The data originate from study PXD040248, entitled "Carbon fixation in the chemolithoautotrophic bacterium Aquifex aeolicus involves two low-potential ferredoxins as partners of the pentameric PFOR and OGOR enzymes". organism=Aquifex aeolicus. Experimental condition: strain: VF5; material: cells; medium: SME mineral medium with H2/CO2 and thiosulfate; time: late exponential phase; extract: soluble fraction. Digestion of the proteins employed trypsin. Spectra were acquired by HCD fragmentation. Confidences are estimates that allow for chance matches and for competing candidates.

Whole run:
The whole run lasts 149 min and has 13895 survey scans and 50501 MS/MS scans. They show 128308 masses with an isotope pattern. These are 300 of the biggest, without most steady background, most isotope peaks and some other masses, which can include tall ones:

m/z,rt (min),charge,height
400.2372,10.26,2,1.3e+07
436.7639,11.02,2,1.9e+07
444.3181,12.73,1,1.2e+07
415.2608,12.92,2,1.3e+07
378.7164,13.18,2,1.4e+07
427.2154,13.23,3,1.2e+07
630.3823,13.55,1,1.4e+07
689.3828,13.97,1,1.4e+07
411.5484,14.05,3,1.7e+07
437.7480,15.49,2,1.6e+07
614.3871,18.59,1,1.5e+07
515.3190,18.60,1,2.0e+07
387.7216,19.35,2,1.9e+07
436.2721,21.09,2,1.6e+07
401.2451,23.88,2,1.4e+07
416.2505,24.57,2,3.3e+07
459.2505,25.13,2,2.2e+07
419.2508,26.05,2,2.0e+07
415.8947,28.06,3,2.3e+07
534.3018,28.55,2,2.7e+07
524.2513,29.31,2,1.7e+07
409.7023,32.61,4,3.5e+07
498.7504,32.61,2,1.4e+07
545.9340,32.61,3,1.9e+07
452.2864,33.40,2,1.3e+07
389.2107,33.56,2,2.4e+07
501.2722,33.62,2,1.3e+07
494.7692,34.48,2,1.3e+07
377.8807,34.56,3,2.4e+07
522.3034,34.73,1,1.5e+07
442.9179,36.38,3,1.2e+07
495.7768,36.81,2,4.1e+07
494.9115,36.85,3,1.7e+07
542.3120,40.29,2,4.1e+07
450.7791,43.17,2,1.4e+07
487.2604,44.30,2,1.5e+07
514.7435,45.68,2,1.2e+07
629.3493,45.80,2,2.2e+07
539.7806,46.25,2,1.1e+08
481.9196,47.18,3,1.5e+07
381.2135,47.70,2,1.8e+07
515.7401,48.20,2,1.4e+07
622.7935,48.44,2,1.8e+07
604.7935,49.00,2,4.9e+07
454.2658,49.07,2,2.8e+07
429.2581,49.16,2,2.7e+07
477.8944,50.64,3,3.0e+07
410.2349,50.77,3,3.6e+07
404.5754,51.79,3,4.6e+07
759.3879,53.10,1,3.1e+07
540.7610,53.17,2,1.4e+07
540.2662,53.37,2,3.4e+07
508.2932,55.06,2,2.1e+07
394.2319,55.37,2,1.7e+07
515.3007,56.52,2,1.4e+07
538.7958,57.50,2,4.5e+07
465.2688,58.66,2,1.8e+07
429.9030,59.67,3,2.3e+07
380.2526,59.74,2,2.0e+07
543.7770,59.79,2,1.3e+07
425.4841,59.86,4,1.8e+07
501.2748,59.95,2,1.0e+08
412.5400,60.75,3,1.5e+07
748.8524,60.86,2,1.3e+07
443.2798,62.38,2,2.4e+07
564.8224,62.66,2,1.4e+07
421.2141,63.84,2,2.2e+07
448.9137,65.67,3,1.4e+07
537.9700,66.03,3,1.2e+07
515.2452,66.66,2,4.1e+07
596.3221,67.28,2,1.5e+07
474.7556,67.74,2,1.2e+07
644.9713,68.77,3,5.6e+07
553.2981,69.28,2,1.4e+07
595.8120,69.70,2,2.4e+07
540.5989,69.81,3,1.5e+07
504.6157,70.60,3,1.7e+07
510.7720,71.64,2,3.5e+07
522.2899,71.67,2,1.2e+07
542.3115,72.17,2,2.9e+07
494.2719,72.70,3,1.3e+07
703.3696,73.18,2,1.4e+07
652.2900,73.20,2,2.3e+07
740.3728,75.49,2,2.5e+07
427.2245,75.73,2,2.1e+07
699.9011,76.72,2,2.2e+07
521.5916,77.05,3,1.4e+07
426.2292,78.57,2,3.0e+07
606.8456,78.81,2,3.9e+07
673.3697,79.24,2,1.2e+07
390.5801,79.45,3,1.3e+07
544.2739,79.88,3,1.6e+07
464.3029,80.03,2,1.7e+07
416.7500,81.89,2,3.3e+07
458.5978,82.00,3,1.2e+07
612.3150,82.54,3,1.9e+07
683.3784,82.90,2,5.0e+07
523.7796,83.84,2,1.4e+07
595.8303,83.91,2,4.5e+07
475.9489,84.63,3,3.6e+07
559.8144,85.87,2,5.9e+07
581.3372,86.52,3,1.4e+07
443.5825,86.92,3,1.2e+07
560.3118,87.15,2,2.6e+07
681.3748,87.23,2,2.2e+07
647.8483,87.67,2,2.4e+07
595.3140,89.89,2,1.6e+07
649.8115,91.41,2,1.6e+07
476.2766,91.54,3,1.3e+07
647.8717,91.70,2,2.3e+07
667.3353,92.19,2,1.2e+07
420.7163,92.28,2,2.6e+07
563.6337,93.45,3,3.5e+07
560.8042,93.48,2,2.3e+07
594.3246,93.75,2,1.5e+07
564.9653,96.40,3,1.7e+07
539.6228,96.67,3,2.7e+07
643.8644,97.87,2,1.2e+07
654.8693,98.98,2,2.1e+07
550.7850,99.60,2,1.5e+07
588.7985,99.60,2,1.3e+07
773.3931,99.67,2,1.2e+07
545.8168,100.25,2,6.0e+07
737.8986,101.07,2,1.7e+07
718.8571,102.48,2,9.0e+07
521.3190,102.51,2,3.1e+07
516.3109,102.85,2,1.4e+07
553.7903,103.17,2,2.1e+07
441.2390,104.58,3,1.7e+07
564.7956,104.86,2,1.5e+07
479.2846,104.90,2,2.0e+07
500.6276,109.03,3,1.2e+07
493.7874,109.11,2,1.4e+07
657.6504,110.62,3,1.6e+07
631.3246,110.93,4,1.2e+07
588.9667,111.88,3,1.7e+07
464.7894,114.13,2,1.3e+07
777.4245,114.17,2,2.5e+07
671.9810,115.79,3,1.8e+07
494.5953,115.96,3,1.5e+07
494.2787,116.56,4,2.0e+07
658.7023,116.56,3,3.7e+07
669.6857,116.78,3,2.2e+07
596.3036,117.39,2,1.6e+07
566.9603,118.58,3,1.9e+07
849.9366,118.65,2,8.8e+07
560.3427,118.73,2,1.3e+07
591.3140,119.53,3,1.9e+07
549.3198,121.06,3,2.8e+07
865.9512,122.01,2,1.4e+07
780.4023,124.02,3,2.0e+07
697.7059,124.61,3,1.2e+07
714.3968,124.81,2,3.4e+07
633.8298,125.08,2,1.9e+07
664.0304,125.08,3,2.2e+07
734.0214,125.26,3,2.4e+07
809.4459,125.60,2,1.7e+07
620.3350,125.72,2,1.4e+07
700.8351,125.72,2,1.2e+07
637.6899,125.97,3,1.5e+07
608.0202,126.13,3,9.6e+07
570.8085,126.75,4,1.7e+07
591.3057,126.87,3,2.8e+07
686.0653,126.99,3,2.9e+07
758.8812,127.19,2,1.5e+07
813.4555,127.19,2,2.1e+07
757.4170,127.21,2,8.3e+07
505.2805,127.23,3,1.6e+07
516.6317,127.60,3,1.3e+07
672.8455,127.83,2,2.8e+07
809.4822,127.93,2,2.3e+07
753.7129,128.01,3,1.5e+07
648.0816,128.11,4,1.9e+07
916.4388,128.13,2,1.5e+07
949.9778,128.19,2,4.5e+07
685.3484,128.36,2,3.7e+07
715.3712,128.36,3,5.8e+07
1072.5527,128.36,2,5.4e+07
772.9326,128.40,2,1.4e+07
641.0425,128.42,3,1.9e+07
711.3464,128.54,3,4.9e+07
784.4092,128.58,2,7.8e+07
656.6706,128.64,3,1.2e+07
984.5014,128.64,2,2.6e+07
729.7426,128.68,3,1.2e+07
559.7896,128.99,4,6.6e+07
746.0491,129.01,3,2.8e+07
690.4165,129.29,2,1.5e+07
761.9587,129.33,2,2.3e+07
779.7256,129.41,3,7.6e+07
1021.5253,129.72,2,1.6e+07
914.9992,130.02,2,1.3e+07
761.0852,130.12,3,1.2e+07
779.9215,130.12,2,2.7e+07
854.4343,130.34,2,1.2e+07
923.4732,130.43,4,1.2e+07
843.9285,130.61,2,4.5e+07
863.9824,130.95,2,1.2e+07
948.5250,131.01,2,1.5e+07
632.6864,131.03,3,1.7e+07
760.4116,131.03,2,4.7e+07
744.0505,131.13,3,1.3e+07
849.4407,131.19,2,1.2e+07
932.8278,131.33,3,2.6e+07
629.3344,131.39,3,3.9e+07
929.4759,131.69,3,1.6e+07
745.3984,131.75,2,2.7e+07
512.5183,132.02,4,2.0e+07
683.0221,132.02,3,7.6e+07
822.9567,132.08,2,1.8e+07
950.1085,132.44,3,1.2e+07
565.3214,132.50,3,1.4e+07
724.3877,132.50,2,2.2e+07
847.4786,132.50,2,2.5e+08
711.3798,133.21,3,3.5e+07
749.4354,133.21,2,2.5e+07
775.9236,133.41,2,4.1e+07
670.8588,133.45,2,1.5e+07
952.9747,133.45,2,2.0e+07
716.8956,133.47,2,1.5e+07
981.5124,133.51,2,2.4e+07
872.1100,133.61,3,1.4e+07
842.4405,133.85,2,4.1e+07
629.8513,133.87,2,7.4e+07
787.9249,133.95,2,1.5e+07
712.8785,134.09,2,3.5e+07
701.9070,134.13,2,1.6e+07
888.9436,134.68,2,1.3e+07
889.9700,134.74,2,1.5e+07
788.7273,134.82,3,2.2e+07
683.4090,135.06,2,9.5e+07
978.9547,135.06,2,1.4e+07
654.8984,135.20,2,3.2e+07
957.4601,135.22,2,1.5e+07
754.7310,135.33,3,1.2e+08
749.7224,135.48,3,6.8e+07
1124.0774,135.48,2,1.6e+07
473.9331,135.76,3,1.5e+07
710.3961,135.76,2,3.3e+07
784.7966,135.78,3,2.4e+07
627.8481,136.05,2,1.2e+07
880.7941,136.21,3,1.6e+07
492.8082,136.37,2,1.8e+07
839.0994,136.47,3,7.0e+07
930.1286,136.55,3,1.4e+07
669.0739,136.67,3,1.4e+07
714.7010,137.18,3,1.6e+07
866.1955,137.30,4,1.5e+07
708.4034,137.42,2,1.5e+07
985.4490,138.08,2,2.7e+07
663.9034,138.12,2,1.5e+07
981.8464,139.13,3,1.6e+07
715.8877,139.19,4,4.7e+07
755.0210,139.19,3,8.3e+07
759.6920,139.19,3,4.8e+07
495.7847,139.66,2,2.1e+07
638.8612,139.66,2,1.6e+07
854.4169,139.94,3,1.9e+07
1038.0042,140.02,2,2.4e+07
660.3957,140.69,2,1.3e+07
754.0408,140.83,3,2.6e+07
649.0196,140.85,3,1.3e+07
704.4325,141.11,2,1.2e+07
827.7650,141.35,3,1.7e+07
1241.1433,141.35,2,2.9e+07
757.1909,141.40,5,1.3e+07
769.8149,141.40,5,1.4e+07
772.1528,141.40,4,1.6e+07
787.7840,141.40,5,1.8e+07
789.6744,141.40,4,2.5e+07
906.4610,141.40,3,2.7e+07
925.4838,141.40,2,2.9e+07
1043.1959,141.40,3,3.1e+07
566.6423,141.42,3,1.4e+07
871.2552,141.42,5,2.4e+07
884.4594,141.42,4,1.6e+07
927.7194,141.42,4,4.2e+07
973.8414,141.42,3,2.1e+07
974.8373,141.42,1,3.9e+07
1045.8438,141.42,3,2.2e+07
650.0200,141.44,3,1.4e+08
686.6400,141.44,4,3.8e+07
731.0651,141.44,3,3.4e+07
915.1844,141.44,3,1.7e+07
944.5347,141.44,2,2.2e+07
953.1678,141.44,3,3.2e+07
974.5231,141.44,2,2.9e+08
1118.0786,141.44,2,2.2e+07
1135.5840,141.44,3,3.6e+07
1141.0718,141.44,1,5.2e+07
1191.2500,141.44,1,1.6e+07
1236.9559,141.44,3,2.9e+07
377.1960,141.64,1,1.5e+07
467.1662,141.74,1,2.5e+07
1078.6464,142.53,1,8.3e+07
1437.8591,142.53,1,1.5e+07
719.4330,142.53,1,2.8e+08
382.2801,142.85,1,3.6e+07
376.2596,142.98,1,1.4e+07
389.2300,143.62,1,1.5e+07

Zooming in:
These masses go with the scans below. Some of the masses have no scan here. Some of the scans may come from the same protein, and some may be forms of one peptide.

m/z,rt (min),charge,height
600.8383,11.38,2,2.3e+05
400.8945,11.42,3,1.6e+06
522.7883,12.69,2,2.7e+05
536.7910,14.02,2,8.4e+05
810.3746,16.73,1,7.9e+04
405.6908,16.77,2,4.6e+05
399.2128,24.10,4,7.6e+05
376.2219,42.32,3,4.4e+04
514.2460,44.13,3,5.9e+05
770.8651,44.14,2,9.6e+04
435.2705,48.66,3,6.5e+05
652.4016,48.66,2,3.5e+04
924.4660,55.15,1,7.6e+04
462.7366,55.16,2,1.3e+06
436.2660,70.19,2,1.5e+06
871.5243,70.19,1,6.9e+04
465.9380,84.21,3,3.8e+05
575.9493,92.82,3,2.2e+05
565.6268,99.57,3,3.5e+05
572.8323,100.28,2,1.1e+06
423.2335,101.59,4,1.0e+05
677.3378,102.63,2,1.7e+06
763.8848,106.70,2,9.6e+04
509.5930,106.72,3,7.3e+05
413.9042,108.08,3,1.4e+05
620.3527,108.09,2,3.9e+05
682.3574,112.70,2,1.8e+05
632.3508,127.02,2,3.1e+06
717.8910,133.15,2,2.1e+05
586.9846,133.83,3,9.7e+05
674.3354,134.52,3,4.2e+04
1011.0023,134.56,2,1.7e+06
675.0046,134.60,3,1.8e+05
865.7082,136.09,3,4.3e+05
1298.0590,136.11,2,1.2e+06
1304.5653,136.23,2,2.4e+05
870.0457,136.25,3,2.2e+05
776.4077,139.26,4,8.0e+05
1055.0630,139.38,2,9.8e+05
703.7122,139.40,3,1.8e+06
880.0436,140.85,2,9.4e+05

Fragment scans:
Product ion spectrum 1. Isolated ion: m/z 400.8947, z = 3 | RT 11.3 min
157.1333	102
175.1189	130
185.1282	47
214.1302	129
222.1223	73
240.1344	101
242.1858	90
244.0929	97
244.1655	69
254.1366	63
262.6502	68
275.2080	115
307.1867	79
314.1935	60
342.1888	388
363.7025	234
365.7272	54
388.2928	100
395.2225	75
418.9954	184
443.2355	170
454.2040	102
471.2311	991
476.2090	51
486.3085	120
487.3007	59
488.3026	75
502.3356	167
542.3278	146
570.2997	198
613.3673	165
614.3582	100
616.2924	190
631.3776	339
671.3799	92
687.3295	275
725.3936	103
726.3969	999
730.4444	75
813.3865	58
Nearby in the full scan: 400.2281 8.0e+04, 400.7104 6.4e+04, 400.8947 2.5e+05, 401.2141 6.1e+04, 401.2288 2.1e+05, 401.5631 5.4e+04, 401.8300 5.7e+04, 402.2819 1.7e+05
Call: RGQEVENLKK (99%)
Fragment annotation: 471.2311 is b4, 342.1888 is b3, 631.3776 is y5, 570.2997 is b5, 443.2355 is a4, 502.3356 is y4, 613.3673 is y5-H2O, 214.1302 is b2, 275.2080 is y2, 454.2040 is b4-NH3, 388.2928 is y3, 244.0929 is internal EN, 242.1858 is internal LK, 307.1867 is y5-H2O(2+), 395.2225 is precursor-NH3(3+), 730.4444 is y6, 314.1935 is a3, 813.3865 is b7, 365.7272 is y6(2+)

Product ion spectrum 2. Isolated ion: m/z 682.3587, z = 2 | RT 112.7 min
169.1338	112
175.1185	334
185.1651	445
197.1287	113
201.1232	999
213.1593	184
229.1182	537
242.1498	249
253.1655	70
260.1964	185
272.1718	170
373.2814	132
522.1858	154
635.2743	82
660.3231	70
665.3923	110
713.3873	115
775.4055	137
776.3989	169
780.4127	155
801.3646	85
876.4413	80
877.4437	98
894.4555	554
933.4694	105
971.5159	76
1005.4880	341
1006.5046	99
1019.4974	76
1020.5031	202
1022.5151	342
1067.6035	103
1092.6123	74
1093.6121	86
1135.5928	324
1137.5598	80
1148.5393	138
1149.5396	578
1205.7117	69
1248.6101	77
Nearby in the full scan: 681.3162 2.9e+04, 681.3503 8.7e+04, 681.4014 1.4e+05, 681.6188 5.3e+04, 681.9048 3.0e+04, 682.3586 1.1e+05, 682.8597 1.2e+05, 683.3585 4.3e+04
Call: DIIQNDYEIIK (99%)
Fragment annotation: 201.1232 is a2, 894.4555 is y7, 229.1182 is b2, 1022.5151 is y8, 1005.4880 is y8-NH3, 1135.5928 is y9, 242.1498 is internal IQ, 260.1964 is y2, 780.4127 is y6, 522.1858 is internal NDYE, 373.2814 is y3, 665.3923 is y5, 876.4413 is y7-H2O

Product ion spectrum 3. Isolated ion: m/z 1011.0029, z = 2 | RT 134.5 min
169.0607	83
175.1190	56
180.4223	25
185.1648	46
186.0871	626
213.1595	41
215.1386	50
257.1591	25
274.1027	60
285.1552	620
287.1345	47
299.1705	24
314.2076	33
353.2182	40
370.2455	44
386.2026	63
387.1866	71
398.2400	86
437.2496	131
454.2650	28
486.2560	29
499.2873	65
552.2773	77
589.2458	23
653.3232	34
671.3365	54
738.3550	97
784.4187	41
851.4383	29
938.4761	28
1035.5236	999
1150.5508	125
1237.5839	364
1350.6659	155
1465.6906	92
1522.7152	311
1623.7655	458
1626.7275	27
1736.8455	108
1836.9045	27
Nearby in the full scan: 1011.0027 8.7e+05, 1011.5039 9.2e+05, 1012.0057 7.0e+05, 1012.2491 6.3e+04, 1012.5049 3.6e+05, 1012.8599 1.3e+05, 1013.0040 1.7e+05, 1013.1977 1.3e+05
Call: GQVITGDISDPSLWDYVR (99%)
Fragment annotation: 1035.5236 is y8, 186.0871 is b2, 285.1552 is b3, 1623.7655 is y14, 1237.5839 is y10, 1522.7152 is y13, 1350.6659 is y11, 437.2496 is y3, 1150.5508 is y9, 1736.8455 is y15, 738.3550 is y5, 1465.6906 is y12, 398.2400 is b4, 169.0607 is b2-NH3, 552.2773 is y4, 387.1866 is internal ITGD, 499.2873 is b5, 274.1027 is internal TGD, 175.1190 is y1, 671.3365 is b7, 215.1386 is internal IT, 185.1648 is internal VI-CO, 370.2455 is a4, 784.4187 is b8, 213.1595 is internal VI, 653.3232 is b7-H2O, 314.2076 is internal VIT, 851.4383 is y6, 938.4761 is y7, 257.1591 is a3

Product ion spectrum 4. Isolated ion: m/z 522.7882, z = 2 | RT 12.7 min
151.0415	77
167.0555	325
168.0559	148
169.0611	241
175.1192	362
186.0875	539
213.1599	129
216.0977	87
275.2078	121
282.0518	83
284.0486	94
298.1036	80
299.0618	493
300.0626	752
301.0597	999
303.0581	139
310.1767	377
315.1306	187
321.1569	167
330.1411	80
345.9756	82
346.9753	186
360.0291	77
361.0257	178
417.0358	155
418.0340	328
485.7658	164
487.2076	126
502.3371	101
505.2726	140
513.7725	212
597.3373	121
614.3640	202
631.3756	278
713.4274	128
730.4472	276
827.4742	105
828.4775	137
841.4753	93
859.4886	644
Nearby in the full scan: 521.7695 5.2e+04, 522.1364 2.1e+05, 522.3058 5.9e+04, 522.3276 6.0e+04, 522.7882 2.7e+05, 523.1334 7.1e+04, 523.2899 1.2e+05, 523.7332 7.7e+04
Compared with scan 1, this peptide measures about 156.10 Da lighter. The peaks in common include that scan's y2, y4, y5 and y6. Moved by the same mass: scan 1's b3 to 186.0875 (b2 here), b4 to 315.1306 (b3 here).
Call: GQEVENLKK (99%)
Fragment annotation: 859.4886 is y7, 186.0875 is b2, 631.3756 is y5, 730.4472 is y6, 169.0611 is b2-NH3, 315.1306 is b3, 485.7658 is y8-NH3(2+), 275.2078 is y2, 502.3371 is y4, 841.4753 is y7-H2O, 298.1036 is b3-NH3

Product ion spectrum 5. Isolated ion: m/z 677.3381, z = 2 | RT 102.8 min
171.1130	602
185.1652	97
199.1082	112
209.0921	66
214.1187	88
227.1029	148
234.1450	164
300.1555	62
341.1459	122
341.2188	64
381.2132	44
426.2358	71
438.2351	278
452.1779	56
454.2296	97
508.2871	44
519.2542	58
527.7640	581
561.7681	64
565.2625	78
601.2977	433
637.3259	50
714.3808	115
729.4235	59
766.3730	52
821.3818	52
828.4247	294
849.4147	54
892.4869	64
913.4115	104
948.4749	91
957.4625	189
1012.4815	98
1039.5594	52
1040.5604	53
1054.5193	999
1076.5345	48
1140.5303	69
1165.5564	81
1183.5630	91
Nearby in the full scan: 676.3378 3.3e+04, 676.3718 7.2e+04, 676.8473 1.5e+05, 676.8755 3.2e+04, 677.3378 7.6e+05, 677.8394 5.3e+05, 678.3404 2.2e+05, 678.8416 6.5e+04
Call: GLEPENIYGFSK (99%)
Fragment annotation: 1054.5193 is y9, 171.1130 is b2, 527.7640 is y9(2+), 601.2977 is y5, 828.4247 is y7, 438.2351 is y4, 957.4625 is y8, 234.1450 is y2, 227.1029 is internal EP, 341.1459 is internal PEN, 714.3808 is y6, 199.1082 is internal EP-CO, 454.2296 is internal PENI, 1183.5630 is y10, 1165.5564 is y10-H2O, 209.0921 is internal EP-H2O, 300.1555 is b3, 519.2542 is y9-NH3(2+), 381.2132 is y3

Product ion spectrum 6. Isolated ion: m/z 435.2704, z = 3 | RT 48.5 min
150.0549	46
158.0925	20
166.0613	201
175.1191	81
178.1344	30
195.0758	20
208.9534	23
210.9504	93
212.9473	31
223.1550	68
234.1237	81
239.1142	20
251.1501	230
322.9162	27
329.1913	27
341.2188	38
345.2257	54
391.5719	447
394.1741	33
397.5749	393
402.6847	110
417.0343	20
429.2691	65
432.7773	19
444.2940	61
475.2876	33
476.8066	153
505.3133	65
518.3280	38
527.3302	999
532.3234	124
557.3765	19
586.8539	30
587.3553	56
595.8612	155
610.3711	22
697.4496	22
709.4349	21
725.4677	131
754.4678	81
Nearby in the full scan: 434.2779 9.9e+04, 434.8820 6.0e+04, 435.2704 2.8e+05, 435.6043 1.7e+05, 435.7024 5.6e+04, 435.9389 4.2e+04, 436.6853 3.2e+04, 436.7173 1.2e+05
Call: IHTARPAIVIGR (99%)
Fragment annotation: 527.3302 is y10(2+), 397.5749 is y11(3+), 251.1501 is b2, 595.8612 is y11(2+), 476.8066 is y9(2+), 725.4677 is y7, 175.1191 is y1, 223.1550 is a2, 429.2691 is precursor-H2O(3+), 444.2940 is y4, 345.2257 is y3, 518.3280 is y10-H2O(2+), 586.8539 is y11-H2O(2+), 329.1913 is internal TAR, 239.1142 is internal HT, 158.0925 is y1-NH3, 557.3765 is y5, 432.7773 is y8-NH3(2+)

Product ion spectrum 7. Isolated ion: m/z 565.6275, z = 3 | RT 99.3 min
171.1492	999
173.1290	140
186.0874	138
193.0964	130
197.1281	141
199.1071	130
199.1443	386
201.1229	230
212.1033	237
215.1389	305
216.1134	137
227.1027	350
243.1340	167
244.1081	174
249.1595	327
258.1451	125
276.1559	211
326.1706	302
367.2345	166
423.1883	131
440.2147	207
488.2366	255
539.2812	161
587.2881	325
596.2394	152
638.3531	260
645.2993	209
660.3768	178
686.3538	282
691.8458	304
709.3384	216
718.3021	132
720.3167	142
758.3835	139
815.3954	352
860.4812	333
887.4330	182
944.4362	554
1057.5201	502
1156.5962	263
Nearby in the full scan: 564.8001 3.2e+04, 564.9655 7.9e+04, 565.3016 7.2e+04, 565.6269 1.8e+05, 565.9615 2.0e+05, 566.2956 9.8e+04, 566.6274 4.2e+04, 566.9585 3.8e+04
Call: no reliable match

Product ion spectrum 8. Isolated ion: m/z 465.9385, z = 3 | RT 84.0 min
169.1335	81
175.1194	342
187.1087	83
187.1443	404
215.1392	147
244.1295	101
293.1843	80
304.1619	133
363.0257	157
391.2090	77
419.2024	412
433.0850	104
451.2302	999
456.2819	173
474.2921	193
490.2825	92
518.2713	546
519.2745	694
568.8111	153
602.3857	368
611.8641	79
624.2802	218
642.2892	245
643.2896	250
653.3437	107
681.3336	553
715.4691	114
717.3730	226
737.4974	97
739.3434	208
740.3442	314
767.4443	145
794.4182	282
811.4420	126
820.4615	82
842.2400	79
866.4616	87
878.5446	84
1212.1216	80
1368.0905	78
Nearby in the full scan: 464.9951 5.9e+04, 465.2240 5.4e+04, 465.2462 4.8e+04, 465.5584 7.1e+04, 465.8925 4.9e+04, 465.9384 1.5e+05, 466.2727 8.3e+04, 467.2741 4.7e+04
Call: RDFVYIKDVIK (99%)
Fragment annotation: 519.2745 is b8(2+), 681.3336 is b5, 518.2713 is b4, 419.2024 is b3, 602.3857 is y5, 794.4182 is b6, 474.2921 is y4, 456.2819 is y4-H2O, 568.8111 is b9(2+), 715.4691 is y6, 653.3437 is a5, 244.1295 is internal KD, 293.1843 is y5-NH3(2+), 391.2090 is a3

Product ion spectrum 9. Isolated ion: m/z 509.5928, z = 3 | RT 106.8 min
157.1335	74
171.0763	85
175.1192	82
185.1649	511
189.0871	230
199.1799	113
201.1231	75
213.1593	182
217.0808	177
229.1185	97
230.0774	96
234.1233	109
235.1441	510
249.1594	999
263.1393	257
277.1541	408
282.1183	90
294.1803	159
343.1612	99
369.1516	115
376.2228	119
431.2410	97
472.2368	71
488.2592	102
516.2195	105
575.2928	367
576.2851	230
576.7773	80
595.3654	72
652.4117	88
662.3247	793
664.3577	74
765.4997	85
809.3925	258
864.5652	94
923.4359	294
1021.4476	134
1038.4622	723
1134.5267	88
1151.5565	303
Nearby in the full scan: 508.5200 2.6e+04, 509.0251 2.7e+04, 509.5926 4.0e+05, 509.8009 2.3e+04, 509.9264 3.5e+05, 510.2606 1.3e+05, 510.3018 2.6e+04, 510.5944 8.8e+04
Call: IYVLDNFSSGHFK (99%)
Fragment annotation: 249.1594 is a2, 662.3247 is y6, 1038.4622 is y9, 185.1649 is internal VL-CO, 235.1441 is internal YV-CO, 277.1541 is b2, 575.2928 is y5, 1151.5565 is y10, 923.4359 is y8, 809.3925 is y7, 263.1393 is internal YV, 213.1593 is internal VL, 294.1803 is y2, 376.2228 is b3, 369.1516 is internal SSGH, 488.2592 is y4, 343.1612 is internal LDN, 229.1185 is internal LD, 431.2410 is y3, 230.0774 is internal DN, 282.1183 is internal SGH, 1134.5267 is y10-NH3, 201.1231 is internal LD-CO

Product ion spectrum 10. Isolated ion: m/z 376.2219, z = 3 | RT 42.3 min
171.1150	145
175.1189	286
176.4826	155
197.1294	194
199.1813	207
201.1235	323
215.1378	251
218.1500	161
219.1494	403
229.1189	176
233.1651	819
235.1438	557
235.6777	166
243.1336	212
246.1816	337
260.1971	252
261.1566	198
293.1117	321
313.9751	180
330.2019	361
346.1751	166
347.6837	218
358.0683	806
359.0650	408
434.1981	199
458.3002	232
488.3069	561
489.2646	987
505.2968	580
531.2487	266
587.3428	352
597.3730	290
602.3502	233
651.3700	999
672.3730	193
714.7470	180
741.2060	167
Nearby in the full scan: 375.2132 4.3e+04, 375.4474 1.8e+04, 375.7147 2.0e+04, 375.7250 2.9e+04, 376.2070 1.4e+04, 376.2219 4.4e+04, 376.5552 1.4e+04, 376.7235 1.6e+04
Call: none found

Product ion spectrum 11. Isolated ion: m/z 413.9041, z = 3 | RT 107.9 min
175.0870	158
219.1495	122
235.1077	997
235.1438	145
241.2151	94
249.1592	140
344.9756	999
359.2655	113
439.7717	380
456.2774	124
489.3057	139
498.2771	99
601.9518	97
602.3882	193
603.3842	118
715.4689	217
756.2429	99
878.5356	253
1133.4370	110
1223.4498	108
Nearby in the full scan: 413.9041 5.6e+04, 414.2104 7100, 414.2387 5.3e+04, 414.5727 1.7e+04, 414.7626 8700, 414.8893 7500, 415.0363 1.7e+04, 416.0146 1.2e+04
Call: DFVYIKDVIK (99%)
Fragment annotation: 235.1077 is a2, 439.7717 is y7(2+), 878.5356 is y7, 715.4689 is y6, 602.3882 is y5, 489.3057 is y8(2+), 456.2774 is y4-H2O, 359.2655 is y3

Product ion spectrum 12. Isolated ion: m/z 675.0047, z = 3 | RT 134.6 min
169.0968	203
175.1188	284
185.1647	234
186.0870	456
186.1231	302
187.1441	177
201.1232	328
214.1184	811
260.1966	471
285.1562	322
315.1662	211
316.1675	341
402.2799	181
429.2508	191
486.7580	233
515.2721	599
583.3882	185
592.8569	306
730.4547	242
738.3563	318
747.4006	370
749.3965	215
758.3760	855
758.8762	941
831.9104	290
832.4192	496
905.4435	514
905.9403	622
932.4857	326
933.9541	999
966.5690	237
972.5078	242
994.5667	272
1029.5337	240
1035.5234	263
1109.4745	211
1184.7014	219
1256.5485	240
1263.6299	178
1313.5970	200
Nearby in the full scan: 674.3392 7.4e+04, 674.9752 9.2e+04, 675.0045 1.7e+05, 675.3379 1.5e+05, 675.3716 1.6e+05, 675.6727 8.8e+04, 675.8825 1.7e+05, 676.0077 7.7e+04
Call: GQVITGDISDPSLWDYVR via the M+2 peak (75%)
Fragment annotation: 186.0870 is b2, 285.1562 is b3, 738.3563 is y5, 175.1188 is y1, 1035.5234 is y8

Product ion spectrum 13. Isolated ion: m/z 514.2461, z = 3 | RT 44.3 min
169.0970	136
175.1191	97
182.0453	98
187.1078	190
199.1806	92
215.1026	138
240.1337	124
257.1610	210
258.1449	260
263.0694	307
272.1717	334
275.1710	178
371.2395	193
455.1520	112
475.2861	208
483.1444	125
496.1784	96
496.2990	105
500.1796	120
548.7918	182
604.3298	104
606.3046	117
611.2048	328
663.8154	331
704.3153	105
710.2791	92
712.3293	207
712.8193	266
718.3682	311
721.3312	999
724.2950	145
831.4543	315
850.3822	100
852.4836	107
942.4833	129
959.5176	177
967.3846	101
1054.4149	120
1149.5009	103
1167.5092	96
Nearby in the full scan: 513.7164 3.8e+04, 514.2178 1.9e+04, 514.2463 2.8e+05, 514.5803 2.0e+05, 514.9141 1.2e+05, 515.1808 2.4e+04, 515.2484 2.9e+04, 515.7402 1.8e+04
Call: VDDDHQLNESLQK (99%)
Fragment annotation: 721.3312 is y12(2+), 663.8154 is y11(2+), 831.4543 is y7, 718.3682 is y6, 712.8193 is y12-NH3(2+), 258.1449 is y2-NH3, 257.1610 is y2-H2O, 475.2861 is y4, 712.3293 is y12-H2O(2+), 187.1078 is a2, 548.7918 is y9(2+), 275.1710 is y2, 959.5176 is y8, 215.1026 is b2, 942.4833 is y8-NH3, 483.1444 is internal DDDH, 606.3046 is y10(2+), 604.3298 is y5, 496.1784 is internal DDHQ, 710.2791 is b6

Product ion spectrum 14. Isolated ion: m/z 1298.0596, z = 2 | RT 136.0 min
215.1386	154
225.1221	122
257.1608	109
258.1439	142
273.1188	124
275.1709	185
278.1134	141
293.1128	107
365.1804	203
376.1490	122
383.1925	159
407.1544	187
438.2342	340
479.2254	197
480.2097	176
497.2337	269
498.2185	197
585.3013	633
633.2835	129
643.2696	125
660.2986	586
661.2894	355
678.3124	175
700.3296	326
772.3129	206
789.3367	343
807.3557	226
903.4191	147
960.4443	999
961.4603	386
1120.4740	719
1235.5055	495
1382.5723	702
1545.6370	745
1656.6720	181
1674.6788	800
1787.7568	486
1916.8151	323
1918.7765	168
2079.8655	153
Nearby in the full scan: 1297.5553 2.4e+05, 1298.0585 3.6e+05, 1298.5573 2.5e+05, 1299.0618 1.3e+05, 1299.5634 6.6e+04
Call: ELGTNYEIEYFDC(cam)PYDFYQK via the M+1 peak (99%)
Fragment annotation: 960.4443 is y7, 1674.6788 is y12, 1545.6370 is y11, 1120.4740 is y8, 1382.5723 is y10, 585.3013 is y4, 660.2986 is b6-H2O, 1235.5055 is y9, 1787.7568 is y13, 661.2894 is b6-NH3, 789.3367 is b7-H2O, 438.2342 is y3, 700.3296 is y5, 1916.8151 is y14, 497.2337 is b5-H2O, 807.3557 is b7, 498.2185 is b5-NH3, 407.1544 is internal NYE, 275.1709 is y2, 1656.6720 is y12-H2O, 678.3124 is b6, 383.1925 is b4-H2O, 215.1386 is a2, 2079.8655 is y15, 903.4191 is b8-NH3, 258.1439 is y2-NH3, 278.1134 is internal NY, 273.1188 is internal GTN, 376.1490 is internal PYD, 225.1221 is b2-H2O, 257.1608 is y2-H2O, 293.1128 is internal YE

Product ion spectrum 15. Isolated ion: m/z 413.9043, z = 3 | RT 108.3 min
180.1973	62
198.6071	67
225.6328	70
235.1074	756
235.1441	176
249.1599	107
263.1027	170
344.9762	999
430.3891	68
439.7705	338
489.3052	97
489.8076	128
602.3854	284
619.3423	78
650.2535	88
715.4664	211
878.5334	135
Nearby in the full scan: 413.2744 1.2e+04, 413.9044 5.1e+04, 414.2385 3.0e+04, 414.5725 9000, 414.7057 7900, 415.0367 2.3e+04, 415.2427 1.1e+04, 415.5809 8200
The same precursor as scan 11 and at about the same time. The peaks in common include that scan's y5, y6, y7, y7(2+) and y8(2+).
Call: DFVYIKDVIK (90%)
Fragment annotation: 235.1074 is a2, 439.7705 is y7(2+), 602.3854 is y5, 715.4664 is y6, 263.1027 is b2, 878.5334 is y7, 489.3052 is y8(2+)

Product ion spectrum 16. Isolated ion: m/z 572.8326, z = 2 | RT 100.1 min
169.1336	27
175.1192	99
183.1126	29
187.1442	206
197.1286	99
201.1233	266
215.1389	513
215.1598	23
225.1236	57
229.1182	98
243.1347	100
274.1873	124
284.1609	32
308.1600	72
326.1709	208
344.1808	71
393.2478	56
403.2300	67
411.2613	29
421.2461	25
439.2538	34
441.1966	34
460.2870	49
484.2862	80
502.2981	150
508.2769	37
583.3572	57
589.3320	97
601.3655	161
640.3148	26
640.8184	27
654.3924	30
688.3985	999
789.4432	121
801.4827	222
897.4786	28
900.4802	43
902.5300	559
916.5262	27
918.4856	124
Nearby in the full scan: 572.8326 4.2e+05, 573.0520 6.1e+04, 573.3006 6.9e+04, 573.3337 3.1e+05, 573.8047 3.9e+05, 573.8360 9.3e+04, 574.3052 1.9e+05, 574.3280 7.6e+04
Call: EITISVVEVR (99%)
Fragment annotation: 688.3985 is y6, 902.5300 is y8, 215.1389 is a2, 201.1233 is internal IS, 801.4827 is y7, 326.1709 is b3-H2O, 601.3655 is y5, 502.2981 is y4, 274.1873 is y2, 243.1347 is b2, 175.1192 is y1, 484.2862 is y4-H2O, 344.1808 is b3, 403.2300 is y3, 583.3572 is y5-H2O, 225.1236 is b2-H2O, 439.2538 is b4-H2O, 183.1126 is internal IS-H2O
Probably co-isolated: DLETVETALR, charge 2, m/z 573.80; its peaks: 229.1182 is b2, 460.2870 is y4, 589.3320 is y5, 789.4432 is y7, 918.4856 is y8

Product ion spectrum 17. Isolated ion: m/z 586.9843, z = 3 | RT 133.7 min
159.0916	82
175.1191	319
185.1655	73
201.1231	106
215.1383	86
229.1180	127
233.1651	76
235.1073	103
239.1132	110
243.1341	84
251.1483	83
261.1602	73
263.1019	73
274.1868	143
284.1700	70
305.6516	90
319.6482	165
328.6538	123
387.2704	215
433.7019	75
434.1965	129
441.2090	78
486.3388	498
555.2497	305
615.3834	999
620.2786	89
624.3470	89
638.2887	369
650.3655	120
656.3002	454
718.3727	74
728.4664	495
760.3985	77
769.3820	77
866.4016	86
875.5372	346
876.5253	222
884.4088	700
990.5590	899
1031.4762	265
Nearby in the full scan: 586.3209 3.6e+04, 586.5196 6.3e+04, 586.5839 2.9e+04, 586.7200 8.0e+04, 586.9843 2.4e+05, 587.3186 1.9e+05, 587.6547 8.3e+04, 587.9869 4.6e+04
Call: HTTTNTLDFLEVLVR (99%)
Fragment annotation: 615.3834 is y5, 990.5590 is y8, 884.4088 is b8, 486.3388 is y4, 728.4664 is y6, 656.3002 is b6, 638.2887 is b6-H2O, 875.5372 is y7, 175.1191 is y1, 555.2497 is b5, 1031.4762 is b9, 387.2704 is y3, 319.6482 is b6-H2O(2+), 274.1868 is y2, 434.1965 is b8-NH3(2+), 229.1180 is internal LD, 328.6538 is b6(2+), 239.1132 is b2, 201.1231 is internal LD-CO, 235.1073 is internal DF-CO, 215.1383 is internal TL, 866.4016 is b8-H2O, 243.1341 is internal LE, 441.2090 is b4, 769.3820 is b7, 233.1651 is internal FL-CO, 433.7019 is b8-H2O(2+), 263.1019 is internal DF, 261.1602 is internal FL

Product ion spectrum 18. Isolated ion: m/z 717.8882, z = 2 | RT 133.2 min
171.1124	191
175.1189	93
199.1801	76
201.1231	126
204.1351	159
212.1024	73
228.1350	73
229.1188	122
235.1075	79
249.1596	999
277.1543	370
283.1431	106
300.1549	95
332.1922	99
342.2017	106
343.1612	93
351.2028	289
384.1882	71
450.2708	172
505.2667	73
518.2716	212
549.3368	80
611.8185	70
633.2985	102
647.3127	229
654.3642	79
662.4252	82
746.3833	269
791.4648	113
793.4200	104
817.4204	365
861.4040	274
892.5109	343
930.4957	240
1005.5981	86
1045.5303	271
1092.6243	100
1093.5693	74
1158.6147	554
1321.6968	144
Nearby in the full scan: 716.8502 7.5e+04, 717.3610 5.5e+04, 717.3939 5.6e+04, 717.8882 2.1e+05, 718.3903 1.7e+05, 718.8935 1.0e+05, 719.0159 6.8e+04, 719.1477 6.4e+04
Call: YILDLAVEWNAK (99%)
Fragment annotation: 249.1596 is a2, 1158.6147 is y10, 277.1543 is b2, 817.4204 is y7, 1045.5303 is y9, 746.3833 is y6, 930.4957 is y8, 647.3127 is y5, 518.2716 is y4, 171.1124 is internal AV, 201.1231 is y2-NH3, 229.1188 is internal LD, 342.2017 is internal ILD, 332.1922 is y3, 300.1549 is internal DLA, 505.2667 is b4

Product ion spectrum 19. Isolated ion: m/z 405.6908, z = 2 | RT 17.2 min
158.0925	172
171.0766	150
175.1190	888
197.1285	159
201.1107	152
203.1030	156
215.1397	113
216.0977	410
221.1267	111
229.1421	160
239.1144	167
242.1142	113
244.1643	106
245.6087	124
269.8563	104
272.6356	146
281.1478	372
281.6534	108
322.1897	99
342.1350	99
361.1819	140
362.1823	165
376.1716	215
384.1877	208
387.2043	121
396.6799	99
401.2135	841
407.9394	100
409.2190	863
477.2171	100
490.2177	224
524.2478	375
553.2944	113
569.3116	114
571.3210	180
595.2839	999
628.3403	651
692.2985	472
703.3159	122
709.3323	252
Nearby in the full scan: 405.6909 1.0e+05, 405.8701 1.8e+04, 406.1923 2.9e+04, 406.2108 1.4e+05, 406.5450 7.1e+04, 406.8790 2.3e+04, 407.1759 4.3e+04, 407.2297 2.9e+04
Call: TNADSFR (99%)
Fragment annotation: 595.2839 is y5, 175.1190 is y1, 409.2190 is y3, 692.2985 is y6-NH3, 216.0977 is b2, 524.2478 is y4, 709.3323 is y6, 158.0925 is y1-NH3, 322.1897 is y2
Probably co-isolated: THHNVGGLPER, charge 3, m/z 406.21; its peaks: 239.1144 is b2, 376.1716 is b3, 401.2135 is y3, 490.2177 is b4, 571.3210 is y5, 628.3403 is y6

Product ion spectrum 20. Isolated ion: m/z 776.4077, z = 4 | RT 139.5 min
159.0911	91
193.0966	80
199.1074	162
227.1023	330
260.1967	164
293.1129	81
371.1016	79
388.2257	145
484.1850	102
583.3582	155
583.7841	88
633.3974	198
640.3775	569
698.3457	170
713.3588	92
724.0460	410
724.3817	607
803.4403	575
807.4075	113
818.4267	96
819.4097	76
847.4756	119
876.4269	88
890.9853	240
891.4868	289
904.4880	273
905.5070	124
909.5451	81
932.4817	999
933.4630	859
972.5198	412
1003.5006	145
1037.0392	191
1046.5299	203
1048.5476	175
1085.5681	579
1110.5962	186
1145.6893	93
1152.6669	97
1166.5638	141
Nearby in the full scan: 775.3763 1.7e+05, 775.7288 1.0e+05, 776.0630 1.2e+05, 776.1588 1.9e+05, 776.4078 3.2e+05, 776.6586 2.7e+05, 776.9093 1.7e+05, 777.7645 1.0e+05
Call: IREALGYEPEYSLEEGIKDYLPYIIK via the M+1 peak (90%)
Fragment annotation: 932.4817 is b8, 724.3817 is y18(3+) M+1, 1085.5681 is y18(2+), 803.4403 is b7, 640.3775 is b6, 972.5198 is y16(2+), 724.0460 is y18(3+), 227.1023 is internal EP, 891.4868 is y15(2+) M+1, 904.4880 is a8, 890.9853 is y15(2+), 633.3974 is y5, 1037.0392 is y17(2+), 260.1967 is y2, 199.1074 is internal EP-CO, 583.3582 is b5, 847.4756 is y14(2+), 1152.6669 is y9, 909.5451 is y7, 293.1129 is internal YE

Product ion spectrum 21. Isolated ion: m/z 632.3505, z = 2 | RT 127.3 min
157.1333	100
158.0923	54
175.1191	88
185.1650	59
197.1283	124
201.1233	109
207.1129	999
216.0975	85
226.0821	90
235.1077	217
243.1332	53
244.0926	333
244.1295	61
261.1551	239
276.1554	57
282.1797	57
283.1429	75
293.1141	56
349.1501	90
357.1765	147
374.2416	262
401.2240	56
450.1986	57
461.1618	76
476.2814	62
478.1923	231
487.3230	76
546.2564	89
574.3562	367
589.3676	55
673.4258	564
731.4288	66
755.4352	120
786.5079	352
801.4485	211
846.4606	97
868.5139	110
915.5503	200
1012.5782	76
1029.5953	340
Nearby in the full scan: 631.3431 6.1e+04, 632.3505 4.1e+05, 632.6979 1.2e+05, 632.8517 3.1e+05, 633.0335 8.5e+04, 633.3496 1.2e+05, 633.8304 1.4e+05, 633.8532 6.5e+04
Call: SFNEIVSILNK (99%)
Fragment annotation: 207.1129 is a2, 673.4258 is y6, 574.3562 is y5, 786.5079 is y7, 1029.5953 is y9, 244.0926 is internal NE, 374.2416 is y3, 261.1551 is y2, 478.1923 is b4, 235.1077 is b2, 915.5503 is y8, 357.1765 is internal NEI, 201.1233 is internal SI, 226.0821 is internal NE-H2O, 349.1501 is b3, 216.0975 is internal NE-CO, 487.3230 is y4, 461.1618 is b4-NH3, 244.1295 is y2-NH3, 450.1986 is a4, 243.1332 is internal EI
Probably co-isolated: LKGVDEILINPDITSIR, charge 3, m/z 632.70; its peaks: 175.1191 is y1, 476.2814 is y4, 589.3676 is y5, 801.4485 is y7, 868.5139 is b8

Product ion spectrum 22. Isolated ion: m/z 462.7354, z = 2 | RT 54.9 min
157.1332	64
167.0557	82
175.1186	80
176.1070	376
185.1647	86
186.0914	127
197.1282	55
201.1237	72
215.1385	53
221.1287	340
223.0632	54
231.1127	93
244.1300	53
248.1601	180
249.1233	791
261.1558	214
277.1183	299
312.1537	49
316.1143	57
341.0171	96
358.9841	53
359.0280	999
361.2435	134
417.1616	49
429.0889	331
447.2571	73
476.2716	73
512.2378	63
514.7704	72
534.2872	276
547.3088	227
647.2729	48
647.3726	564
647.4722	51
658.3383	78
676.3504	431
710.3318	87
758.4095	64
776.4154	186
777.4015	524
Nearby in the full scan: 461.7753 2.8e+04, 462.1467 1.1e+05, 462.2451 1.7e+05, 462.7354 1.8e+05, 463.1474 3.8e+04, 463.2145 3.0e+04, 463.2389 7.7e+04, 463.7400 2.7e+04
Call: FTEADLTK (99%)
Fragment annotation: 249.1233 is b2, 777.4015 is y7, 676.3504 is y6, 221.1287 is a2, 547.3088 is y5, 248.1601 is y2, 361.2435 is y3, 231.1127 is b2-H2O, 658.3383 is y6-H2O, 476.2716 is y4, 316.1143 is internal EAD, 417.1616 is internal TEAD

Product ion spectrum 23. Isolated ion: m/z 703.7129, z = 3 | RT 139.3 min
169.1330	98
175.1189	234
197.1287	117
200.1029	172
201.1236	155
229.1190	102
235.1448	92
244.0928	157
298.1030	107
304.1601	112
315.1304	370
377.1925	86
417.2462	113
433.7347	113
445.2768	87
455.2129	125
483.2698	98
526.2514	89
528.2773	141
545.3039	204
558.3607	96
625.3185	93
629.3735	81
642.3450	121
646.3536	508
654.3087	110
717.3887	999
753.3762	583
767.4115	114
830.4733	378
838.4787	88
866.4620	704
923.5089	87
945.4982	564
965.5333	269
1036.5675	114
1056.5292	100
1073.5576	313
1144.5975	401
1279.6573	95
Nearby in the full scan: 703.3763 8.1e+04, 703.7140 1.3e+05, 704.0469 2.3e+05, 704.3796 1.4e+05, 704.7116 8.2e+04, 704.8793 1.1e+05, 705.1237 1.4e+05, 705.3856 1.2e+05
Call: VPELDAQLVAQDIATQIER (99%)
Fragment annotation: 717.3887 is y6, 866.4620 is b8, 753.3762 is b7, 945.4982 is y8, 646.3536 is y5, 1144.5975 is y10, 830.4733 is y7, 315.1304 is internal DAQ, 1073.5576 is y9, 965.5333 is b9, 175.1189 is y1, 545.3039 is y4, 200.1029 is internal AQ, 244.0928 is internal QD, 201.1236 is internal LD-CO, 528.2773 is y4-NH3, 455.2129 is internal PELD, 197.1287 is b2, 1036.5675 is b10, 417.2462 is y3, 304.1601 is y2, 654.3087 is internal PELDAQ, 229.1190 is internal LD, 1056.5292 is y9-NH3, 169.1330 is a2, 1279.6573 is b12, 625.3185 is b6, 526.2514 is internal PELDA

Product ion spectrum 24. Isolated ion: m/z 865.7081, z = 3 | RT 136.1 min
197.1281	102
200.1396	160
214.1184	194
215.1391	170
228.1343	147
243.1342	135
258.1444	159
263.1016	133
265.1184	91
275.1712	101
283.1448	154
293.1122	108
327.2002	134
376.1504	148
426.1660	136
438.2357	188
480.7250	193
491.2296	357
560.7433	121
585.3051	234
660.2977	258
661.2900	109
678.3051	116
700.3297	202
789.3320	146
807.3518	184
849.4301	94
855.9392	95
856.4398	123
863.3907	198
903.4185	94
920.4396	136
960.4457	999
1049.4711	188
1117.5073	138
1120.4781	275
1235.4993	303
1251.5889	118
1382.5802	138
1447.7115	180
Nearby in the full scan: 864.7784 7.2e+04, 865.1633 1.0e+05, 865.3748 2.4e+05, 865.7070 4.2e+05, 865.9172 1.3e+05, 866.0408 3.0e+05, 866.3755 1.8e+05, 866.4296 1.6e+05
Call: ELGTNYEIEYFDC(cam)PYDFYQK via the M+1 peak (99%)
Fragment annotation: 960.4457 is y7, 1235.4993 is y9, 1120.4781 is y8, 660.2977 is b6-H2O, 585.3051 is y4, 700.3297 is y5, 863.3907 is y6, 480.7250 is y7(2+), 1049.4711 is b9, 438.2357 is y3, 807.3518 is b7, 215.1391 is a2, 258.1444 is y2-NH3, 376.1504 is internal PYD, 789.3320 is b7-H2O, 1382.5802 is y10, 426.1660 is internal YFD, 920.4396 is b8, 243.1342 is b2, 263.1016 is internal FD, 560.7433 is y8(2+), 678.3051 is b6, 661.2900 is b6-NH3, 293.1122 is internal YE, 275.1712 is y2, 903.4185 is b8-NH3, 265.1184 is internal YE-CO

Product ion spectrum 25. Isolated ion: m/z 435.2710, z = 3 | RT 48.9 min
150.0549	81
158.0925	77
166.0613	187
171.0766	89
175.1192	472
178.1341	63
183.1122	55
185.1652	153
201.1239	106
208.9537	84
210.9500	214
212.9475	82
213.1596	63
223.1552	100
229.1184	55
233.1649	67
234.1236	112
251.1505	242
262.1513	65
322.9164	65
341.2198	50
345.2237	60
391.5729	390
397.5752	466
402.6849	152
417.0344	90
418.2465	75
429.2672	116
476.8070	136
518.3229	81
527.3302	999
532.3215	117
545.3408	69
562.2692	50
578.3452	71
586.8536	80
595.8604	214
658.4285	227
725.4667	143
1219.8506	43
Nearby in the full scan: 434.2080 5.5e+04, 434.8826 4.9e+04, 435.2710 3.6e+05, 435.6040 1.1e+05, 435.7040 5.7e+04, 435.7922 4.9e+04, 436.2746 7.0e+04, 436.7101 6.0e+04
The same precursor as scan 6 and at about the same time. The peaks in common include scan 6's b2, y1, y3, y7, y9(2+), y10(2+), y11(2+) and y11(3+).
Call: IHTARPAIVIGR (99%)
Fragment annotation: 527.3302 is y10(2+), 175.1192 is y1, 397.5752 is y11(3+), 251.1505 is b2, 595.8604 is y11(2+), 185.1652 is internal IV-CO, 725.4667 is y7, 476.8070 is y9(2+), 429.2672 is precursor-H2O(3+), 223.1552 is a2, 518.3229 is y10-H2O(2+), 586.8536 is y11-H2O(2+), 158.0925 is y1-NH3, 213.1596 is internal IV, 345.2237 is y3

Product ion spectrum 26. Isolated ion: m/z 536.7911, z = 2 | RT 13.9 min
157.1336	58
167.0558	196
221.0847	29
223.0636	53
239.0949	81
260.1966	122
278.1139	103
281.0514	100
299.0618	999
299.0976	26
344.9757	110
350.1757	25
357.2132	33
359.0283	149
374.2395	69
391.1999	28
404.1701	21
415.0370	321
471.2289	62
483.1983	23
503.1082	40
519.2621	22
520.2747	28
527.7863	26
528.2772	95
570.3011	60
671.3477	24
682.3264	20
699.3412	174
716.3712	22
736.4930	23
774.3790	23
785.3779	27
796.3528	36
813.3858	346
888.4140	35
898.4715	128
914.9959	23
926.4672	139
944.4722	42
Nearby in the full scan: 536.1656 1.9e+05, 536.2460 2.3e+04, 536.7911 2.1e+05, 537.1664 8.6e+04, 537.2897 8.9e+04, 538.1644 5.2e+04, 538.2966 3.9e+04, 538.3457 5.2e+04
Relative to scan 1, the neutral mass is about 128.09 Da lighter. The peaks in common include that scan's b4, b5 and b7. Shifted by that mass: that scan's y3 to 260.1966 (y2 here), y4 to 374.2395 (y3 here).
Call: RGQEVENLK (99%)
Fragment annotation: 813.3858 is b7, 699.3412 is b6, 926.4672 is b8, 898.4715 is y8-H2O, 260.1966 is y2, 528.2772 is precursor-NH3(2+), 374.2395 is y3, 471.2289 is b4, 570.3011 is b5, 796.3528 is b7-NH3, 357.2132 is y3-NH3, 527.7863 is precursor-H2O(2+), 350.1757 is b6(2+), 671.3477 is a6

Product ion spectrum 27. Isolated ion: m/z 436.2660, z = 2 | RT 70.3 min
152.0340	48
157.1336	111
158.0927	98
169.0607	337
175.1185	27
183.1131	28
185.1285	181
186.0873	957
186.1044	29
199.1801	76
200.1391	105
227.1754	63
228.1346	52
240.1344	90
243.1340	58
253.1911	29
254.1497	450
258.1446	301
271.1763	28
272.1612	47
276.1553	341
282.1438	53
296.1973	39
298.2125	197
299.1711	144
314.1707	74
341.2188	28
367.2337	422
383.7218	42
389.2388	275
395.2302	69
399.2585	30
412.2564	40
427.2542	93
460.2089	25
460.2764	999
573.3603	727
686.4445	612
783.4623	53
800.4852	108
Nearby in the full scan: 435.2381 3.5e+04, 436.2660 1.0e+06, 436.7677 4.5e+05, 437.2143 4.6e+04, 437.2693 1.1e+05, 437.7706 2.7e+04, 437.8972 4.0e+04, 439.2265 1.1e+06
Call: ANLLALEK (99%)
Fragment annotation: 460.2764 is y4, 186.0873 is b2, 573.3603 is y5, 686.4445 is y6, 276.1553 is y2, 169.0607 is b2-NH3, 258.1446 is y2-H2O, 389.2388 is y3, 298.2125 is internal LLA, 185.1285 is internal LA, 299.1711 is b3, 157.1336 is internal LA-CO, 800.4852 is y7, 200.1391 is internal NL-CO, 158.0927 is a2, 427.2542 is internal LALE, 199.1801 is internal LL-CO, 314.1707 is internal ALE, 395.2302 is b4-NH3, 227.1754 is internal LL, 243.1340 is internal LE, 282.1438 is b3-NH3, 783.4623 is y7-NH3, 228.1346 is internal NL, 412.2564 is b4, 271.1763 is a3, 341.2188 is internal NLL

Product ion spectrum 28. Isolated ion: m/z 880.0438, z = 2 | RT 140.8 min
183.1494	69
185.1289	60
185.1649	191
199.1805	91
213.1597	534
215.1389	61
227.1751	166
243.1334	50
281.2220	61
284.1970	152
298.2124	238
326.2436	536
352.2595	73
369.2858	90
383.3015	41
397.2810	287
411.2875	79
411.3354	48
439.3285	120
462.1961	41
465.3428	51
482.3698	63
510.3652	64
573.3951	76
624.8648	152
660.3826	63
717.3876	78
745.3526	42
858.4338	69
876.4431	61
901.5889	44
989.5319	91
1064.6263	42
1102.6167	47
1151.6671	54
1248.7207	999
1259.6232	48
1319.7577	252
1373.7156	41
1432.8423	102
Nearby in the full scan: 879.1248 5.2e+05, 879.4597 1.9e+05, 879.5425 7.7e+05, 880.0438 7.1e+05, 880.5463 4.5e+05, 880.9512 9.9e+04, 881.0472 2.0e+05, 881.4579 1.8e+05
Call: LVLLAPSYNTLSLIIK via the M+1 peak (99%)
Fragment annotation: 1248.7207 is y11, 326.2436 is b3, 213.1597 is b2, 397.2810 is internal VLLA, 1319.7577 is y12, 298.2124 is internal LLA, 185.1649 is a2, 227.1751 is internal LL, 624.8648 is y11(2+), 439.3285 is b4, 1432.8423 is y13, 199.1805 is internal LL-CO, 573.3951 is y5, 510.3652 is b5, 482.3698 is a5, 660.3826 is y12(2+), 215.1389 is internal TL, 185.1289 is internal LA, 1151.6671 is y10, 411.3354 is a4, 1064.6263 is y9, 462.1961 is internal PSYN

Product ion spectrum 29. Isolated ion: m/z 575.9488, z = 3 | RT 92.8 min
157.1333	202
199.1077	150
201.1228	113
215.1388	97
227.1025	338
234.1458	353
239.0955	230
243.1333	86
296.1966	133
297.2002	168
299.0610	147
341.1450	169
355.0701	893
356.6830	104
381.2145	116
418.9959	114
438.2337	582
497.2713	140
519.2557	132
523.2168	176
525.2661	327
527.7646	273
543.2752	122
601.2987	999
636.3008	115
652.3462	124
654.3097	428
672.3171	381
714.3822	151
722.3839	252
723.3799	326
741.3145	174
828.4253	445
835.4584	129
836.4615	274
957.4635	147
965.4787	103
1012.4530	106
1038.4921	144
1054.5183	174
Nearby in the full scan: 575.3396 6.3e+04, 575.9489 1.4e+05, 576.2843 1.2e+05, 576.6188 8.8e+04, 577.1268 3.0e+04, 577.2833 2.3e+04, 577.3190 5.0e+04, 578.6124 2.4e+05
Against scan 5, this peptide measures about 372.16 Da heavier. Shared peaks include that scan's y3, y4, y5, y6, y7, y8, y9 and y9(2+). Moved by the same mass: scan 5's b2 to 543.2752 (b5 here), b3 to 672.3171 (b6 here).
Call: EDKGLEPENIYGFSK (99%)
Fragment annotation: 601.2987 is y5, 438.2337 is y4, 828.4253 is y7, 654.3097 is b6-H2O, 672.3171 is b6, 234.1458 is y2, 227.1025 is internal EP, 525.2661 is b5-H2O, 527.7646 is y9(2+), 1054.5183 is y9, 341.1450 is internal PEN, 714.3822 is y6, 199.1077 is internal EP-CO, 957.4635 is y8, 519.2557 is y9-NH3(2+), 543.2752 is b5, 381.2145 is y3, 636.3008 is b11-NH3(2+), 1012.4530 is b9, 215.1388 is internal LE-CO, 243.1333 is internal LE

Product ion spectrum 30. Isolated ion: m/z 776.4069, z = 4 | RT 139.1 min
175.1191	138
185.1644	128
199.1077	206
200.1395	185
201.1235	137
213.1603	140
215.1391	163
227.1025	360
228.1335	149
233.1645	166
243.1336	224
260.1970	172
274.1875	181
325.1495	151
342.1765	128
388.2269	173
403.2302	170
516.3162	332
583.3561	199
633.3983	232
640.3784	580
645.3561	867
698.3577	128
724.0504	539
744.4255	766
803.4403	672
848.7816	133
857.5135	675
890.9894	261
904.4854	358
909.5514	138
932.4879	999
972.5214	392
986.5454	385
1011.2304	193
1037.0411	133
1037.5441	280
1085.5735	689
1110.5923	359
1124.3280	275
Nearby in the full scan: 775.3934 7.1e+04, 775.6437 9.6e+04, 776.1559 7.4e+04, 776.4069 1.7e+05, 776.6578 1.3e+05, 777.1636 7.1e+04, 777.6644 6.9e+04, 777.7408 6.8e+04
Call: IREALGYEPEYSLEEGIKDYLPYIIK via the M+1 peak (90%)
Fragment annotation: 932.4879 is b8, 1085.5735 is y18(2+), 803.4403 is b7, 640.3784 is b6, 724.0504 is y18(3+), 972.5214 is y16(2+), 904.4854 is a8, 1037.5441 is y17(2+) M+1, 890.9894 is y15(2+), 633.3983 is y5, 583.3561 is b5, 260.1970 is y2, 909.5514 is y7, 1037.0411 is y17(2+)

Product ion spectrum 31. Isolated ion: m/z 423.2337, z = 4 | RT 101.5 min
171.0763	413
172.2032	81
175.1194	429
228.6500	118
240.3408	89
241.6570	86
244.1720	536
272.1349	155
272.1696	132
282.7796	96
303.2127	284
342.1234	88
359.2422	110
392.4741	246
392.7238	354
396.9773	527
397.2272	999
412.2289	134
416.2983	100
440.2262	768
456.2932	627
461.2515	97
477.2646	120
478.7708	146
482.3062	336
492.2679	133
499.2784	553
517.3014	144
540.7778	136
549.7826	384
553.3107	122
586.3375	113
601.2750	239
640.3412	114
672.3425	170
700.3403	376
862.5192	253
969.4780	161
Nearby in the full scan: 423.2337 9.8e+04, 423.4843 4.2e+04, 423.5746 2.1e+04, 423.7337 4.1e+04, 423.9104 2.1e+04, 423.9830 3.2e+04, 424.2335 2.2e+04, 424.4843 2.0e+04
Call: unknown

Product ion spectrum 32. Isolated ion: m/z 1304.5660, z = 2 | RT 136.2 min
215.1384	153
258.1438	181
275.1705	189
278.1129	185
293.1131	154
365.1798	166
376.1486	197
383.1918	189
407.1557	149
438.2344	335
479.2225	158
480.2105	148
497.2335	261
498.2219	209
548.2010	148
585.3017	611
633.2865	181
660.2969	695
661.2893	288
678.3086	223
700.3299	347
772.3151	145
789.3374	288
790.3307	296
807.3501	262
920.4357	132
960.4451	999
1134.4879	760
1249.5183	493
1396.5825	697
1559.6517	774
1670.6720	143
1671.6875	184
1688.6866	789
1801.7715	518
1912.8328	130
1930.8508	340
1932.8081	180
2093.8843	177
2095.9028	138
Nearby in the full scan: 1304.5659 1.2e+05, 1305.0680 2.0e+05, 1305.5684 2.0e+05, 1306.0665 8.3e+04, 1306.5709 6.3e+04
Call: ELGTNYEIEYFDC(pam)PYDFYQK (90%)
Fragment annotation: 960.4451 is y7, 1688.6866 is y12, 1559.6517 is y11, 1134.4879 is y8, 1396.5825 is y10, 660.2969 is b6-H2O, 585.3017 is y4, 1801.7715 is y13, 1249.5183 is y9, 700.3299 is y5, 438.2344 is y3, 790.3307 is b7-NH3, 789.3374 is b7-H2O, 807.3501 is b7, 497.2335 is b5-H2O, 678.3086 is b6, 498.2219 is b5-NH3, 376.1486 is internal PYD, 275.1705 is y2, 383.1918 is b4-H2O, 278.1129 is internal NY, 1671.6875 is y12-H2O M+1, 258.1438 is y2-NH3, 2093.8843 is y15, 293.1131 is internal YE, 215.1384 is a2, 407.1557 is internal NYE, 1670.6720 is y12-H2O, 920.4357 is b8

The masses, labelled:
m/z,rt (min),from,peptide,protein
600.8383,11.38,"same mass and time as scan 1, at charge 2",RGQEVENLKK,rpsC
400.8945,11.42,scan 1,RGQEVENLKK,rpsC
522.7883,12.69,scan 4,GQEVENLKK,rpsC
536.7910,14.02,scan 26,RGQEVENLK,rpsC
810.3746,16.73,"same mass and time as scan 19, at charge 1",TNADSFR,rfaD
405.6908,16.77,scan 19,TNADSFR,rfaD
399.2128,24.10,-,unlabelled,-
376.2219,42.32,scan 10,unlabelled,-
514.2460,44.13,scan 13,VDDDHQLNESLQK,Serine aminopeptidase S33 domain-containing protein (O67515)
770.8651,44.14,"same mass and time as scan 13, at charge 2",VDDDHQLNESLQK,Serine aminopeptidase S33 domain-containing protein (O67515)
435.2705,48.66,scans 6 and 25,IHTARPAIVIGR,rpsC
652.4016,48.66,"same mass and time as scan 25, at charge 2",IHTARPAIVIGR,rpsC
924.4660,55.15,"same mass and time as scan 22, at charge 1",FTEADLTK,rfaD
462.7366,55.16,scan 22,FTEADLTK,rfaD
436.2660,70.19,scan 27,ANLLALEK,rfaD
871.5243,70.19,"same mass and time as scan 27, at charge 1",ANLLALEK,rfaD
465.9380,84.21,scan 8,RDFVYIKDVIK,rfaD
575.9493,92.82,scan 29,EDKGLEPENIYGFSK,rfaD
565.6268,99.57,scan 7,unlabelled,-
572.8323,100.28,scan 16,EITISVVEVR,rpsC
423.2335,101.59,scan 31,unlabelled,-
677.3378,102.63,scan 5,GLEPENIYGFSK,rfaD
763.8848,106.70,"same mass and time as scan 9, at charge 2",IYVLDNFSSGHFK,rfaD
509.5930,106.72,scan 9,IYVLDNFSSGHFK,rfaD
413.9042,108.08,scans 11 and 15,DFVYIKDVIK,rfaD
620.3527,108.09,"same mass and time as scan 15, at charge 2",DFVYIKDVIK,rfaD
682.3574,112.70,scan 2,DIIQNDYEIIK,Serine aminopeptidase S33 domain-containing protein (O67515)
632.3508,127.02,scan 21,SFNEIVSILNK,rfaD
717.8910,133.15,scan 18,YILDLAVEWNAK,rfaD
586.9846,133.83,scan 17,HTTTNTLDFLEVLVR,Serine aminopeptidase S33 domain-containing protein (O67515)
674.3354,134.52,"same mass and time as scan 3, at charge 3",GQVITGDISDPSLWDYVR,rfaD
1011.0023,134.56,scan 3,GQVITGDISDPSLWDYVR,rfaD
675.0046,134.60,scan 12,GQVITGDISDPSLWDYVR via the M+2 peak (uncertain),"rfaD, if the peptide is right"
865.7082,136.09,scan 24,ELGTNYEIEYFDC(cam)PYDFYQK via the M+1 peak,rfaD
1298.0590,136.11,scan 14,ELGTNYEIEYFDC(cam)PYDFYQK via the M+1 peak,rfaD
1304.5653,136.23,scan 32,ELGTNYEIEYFDC(pam)PYDFYQK,rfaD
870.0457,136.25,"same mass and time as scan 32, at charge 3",ELGTNYEIEYFDC(pam)PYDFYQK,rfaD
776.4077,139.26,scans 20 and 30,IREALGYEPEYSLEEGIKDYLPYIIK via the M+1 peak,rfaD
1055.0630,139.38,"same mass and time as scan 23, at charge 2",VPELDAQLVAQDIATQIER,rpsC
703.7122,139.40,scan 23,VPELDAQLVAQDIATQIER,rpsC
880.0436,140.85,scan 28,LVLLAPSYNTLSLIIK via the M+1 peak,Serine aminopeptidase S33 domain-containing protein (O67515)

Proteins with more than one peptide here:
- Scans 1, 4, 6, 16, 23, 25 and 26: 6 peptides of Small ribosomal subunit protein uS3 (rpsC, O66437). These scans cover residues 68-89 and 99-127 of its 212 residues.
- Scans 2, 13, 17 and 28: 4 peptides of Serine aminopeptidase S33 domain-containing protein (aq_1571, O67515). These scans cover residues 53-67, 103-118, 153-163 and 208-220 of its 226 residues.
- Scans 3, 5, 8, 9, 11, 14, 15, 18, 19, 20, 21, 22, 24, 27, 29, 30 and 32: 13 peptides of ADP-L-glycero-D-manno-heptose-6-epimerase (rfaD, O66675). These scans cover residues 29-41, 48-65, 93-111, 130-144, 209-227 and 242-306 of its 310 residues. Scan 12 may belong here too.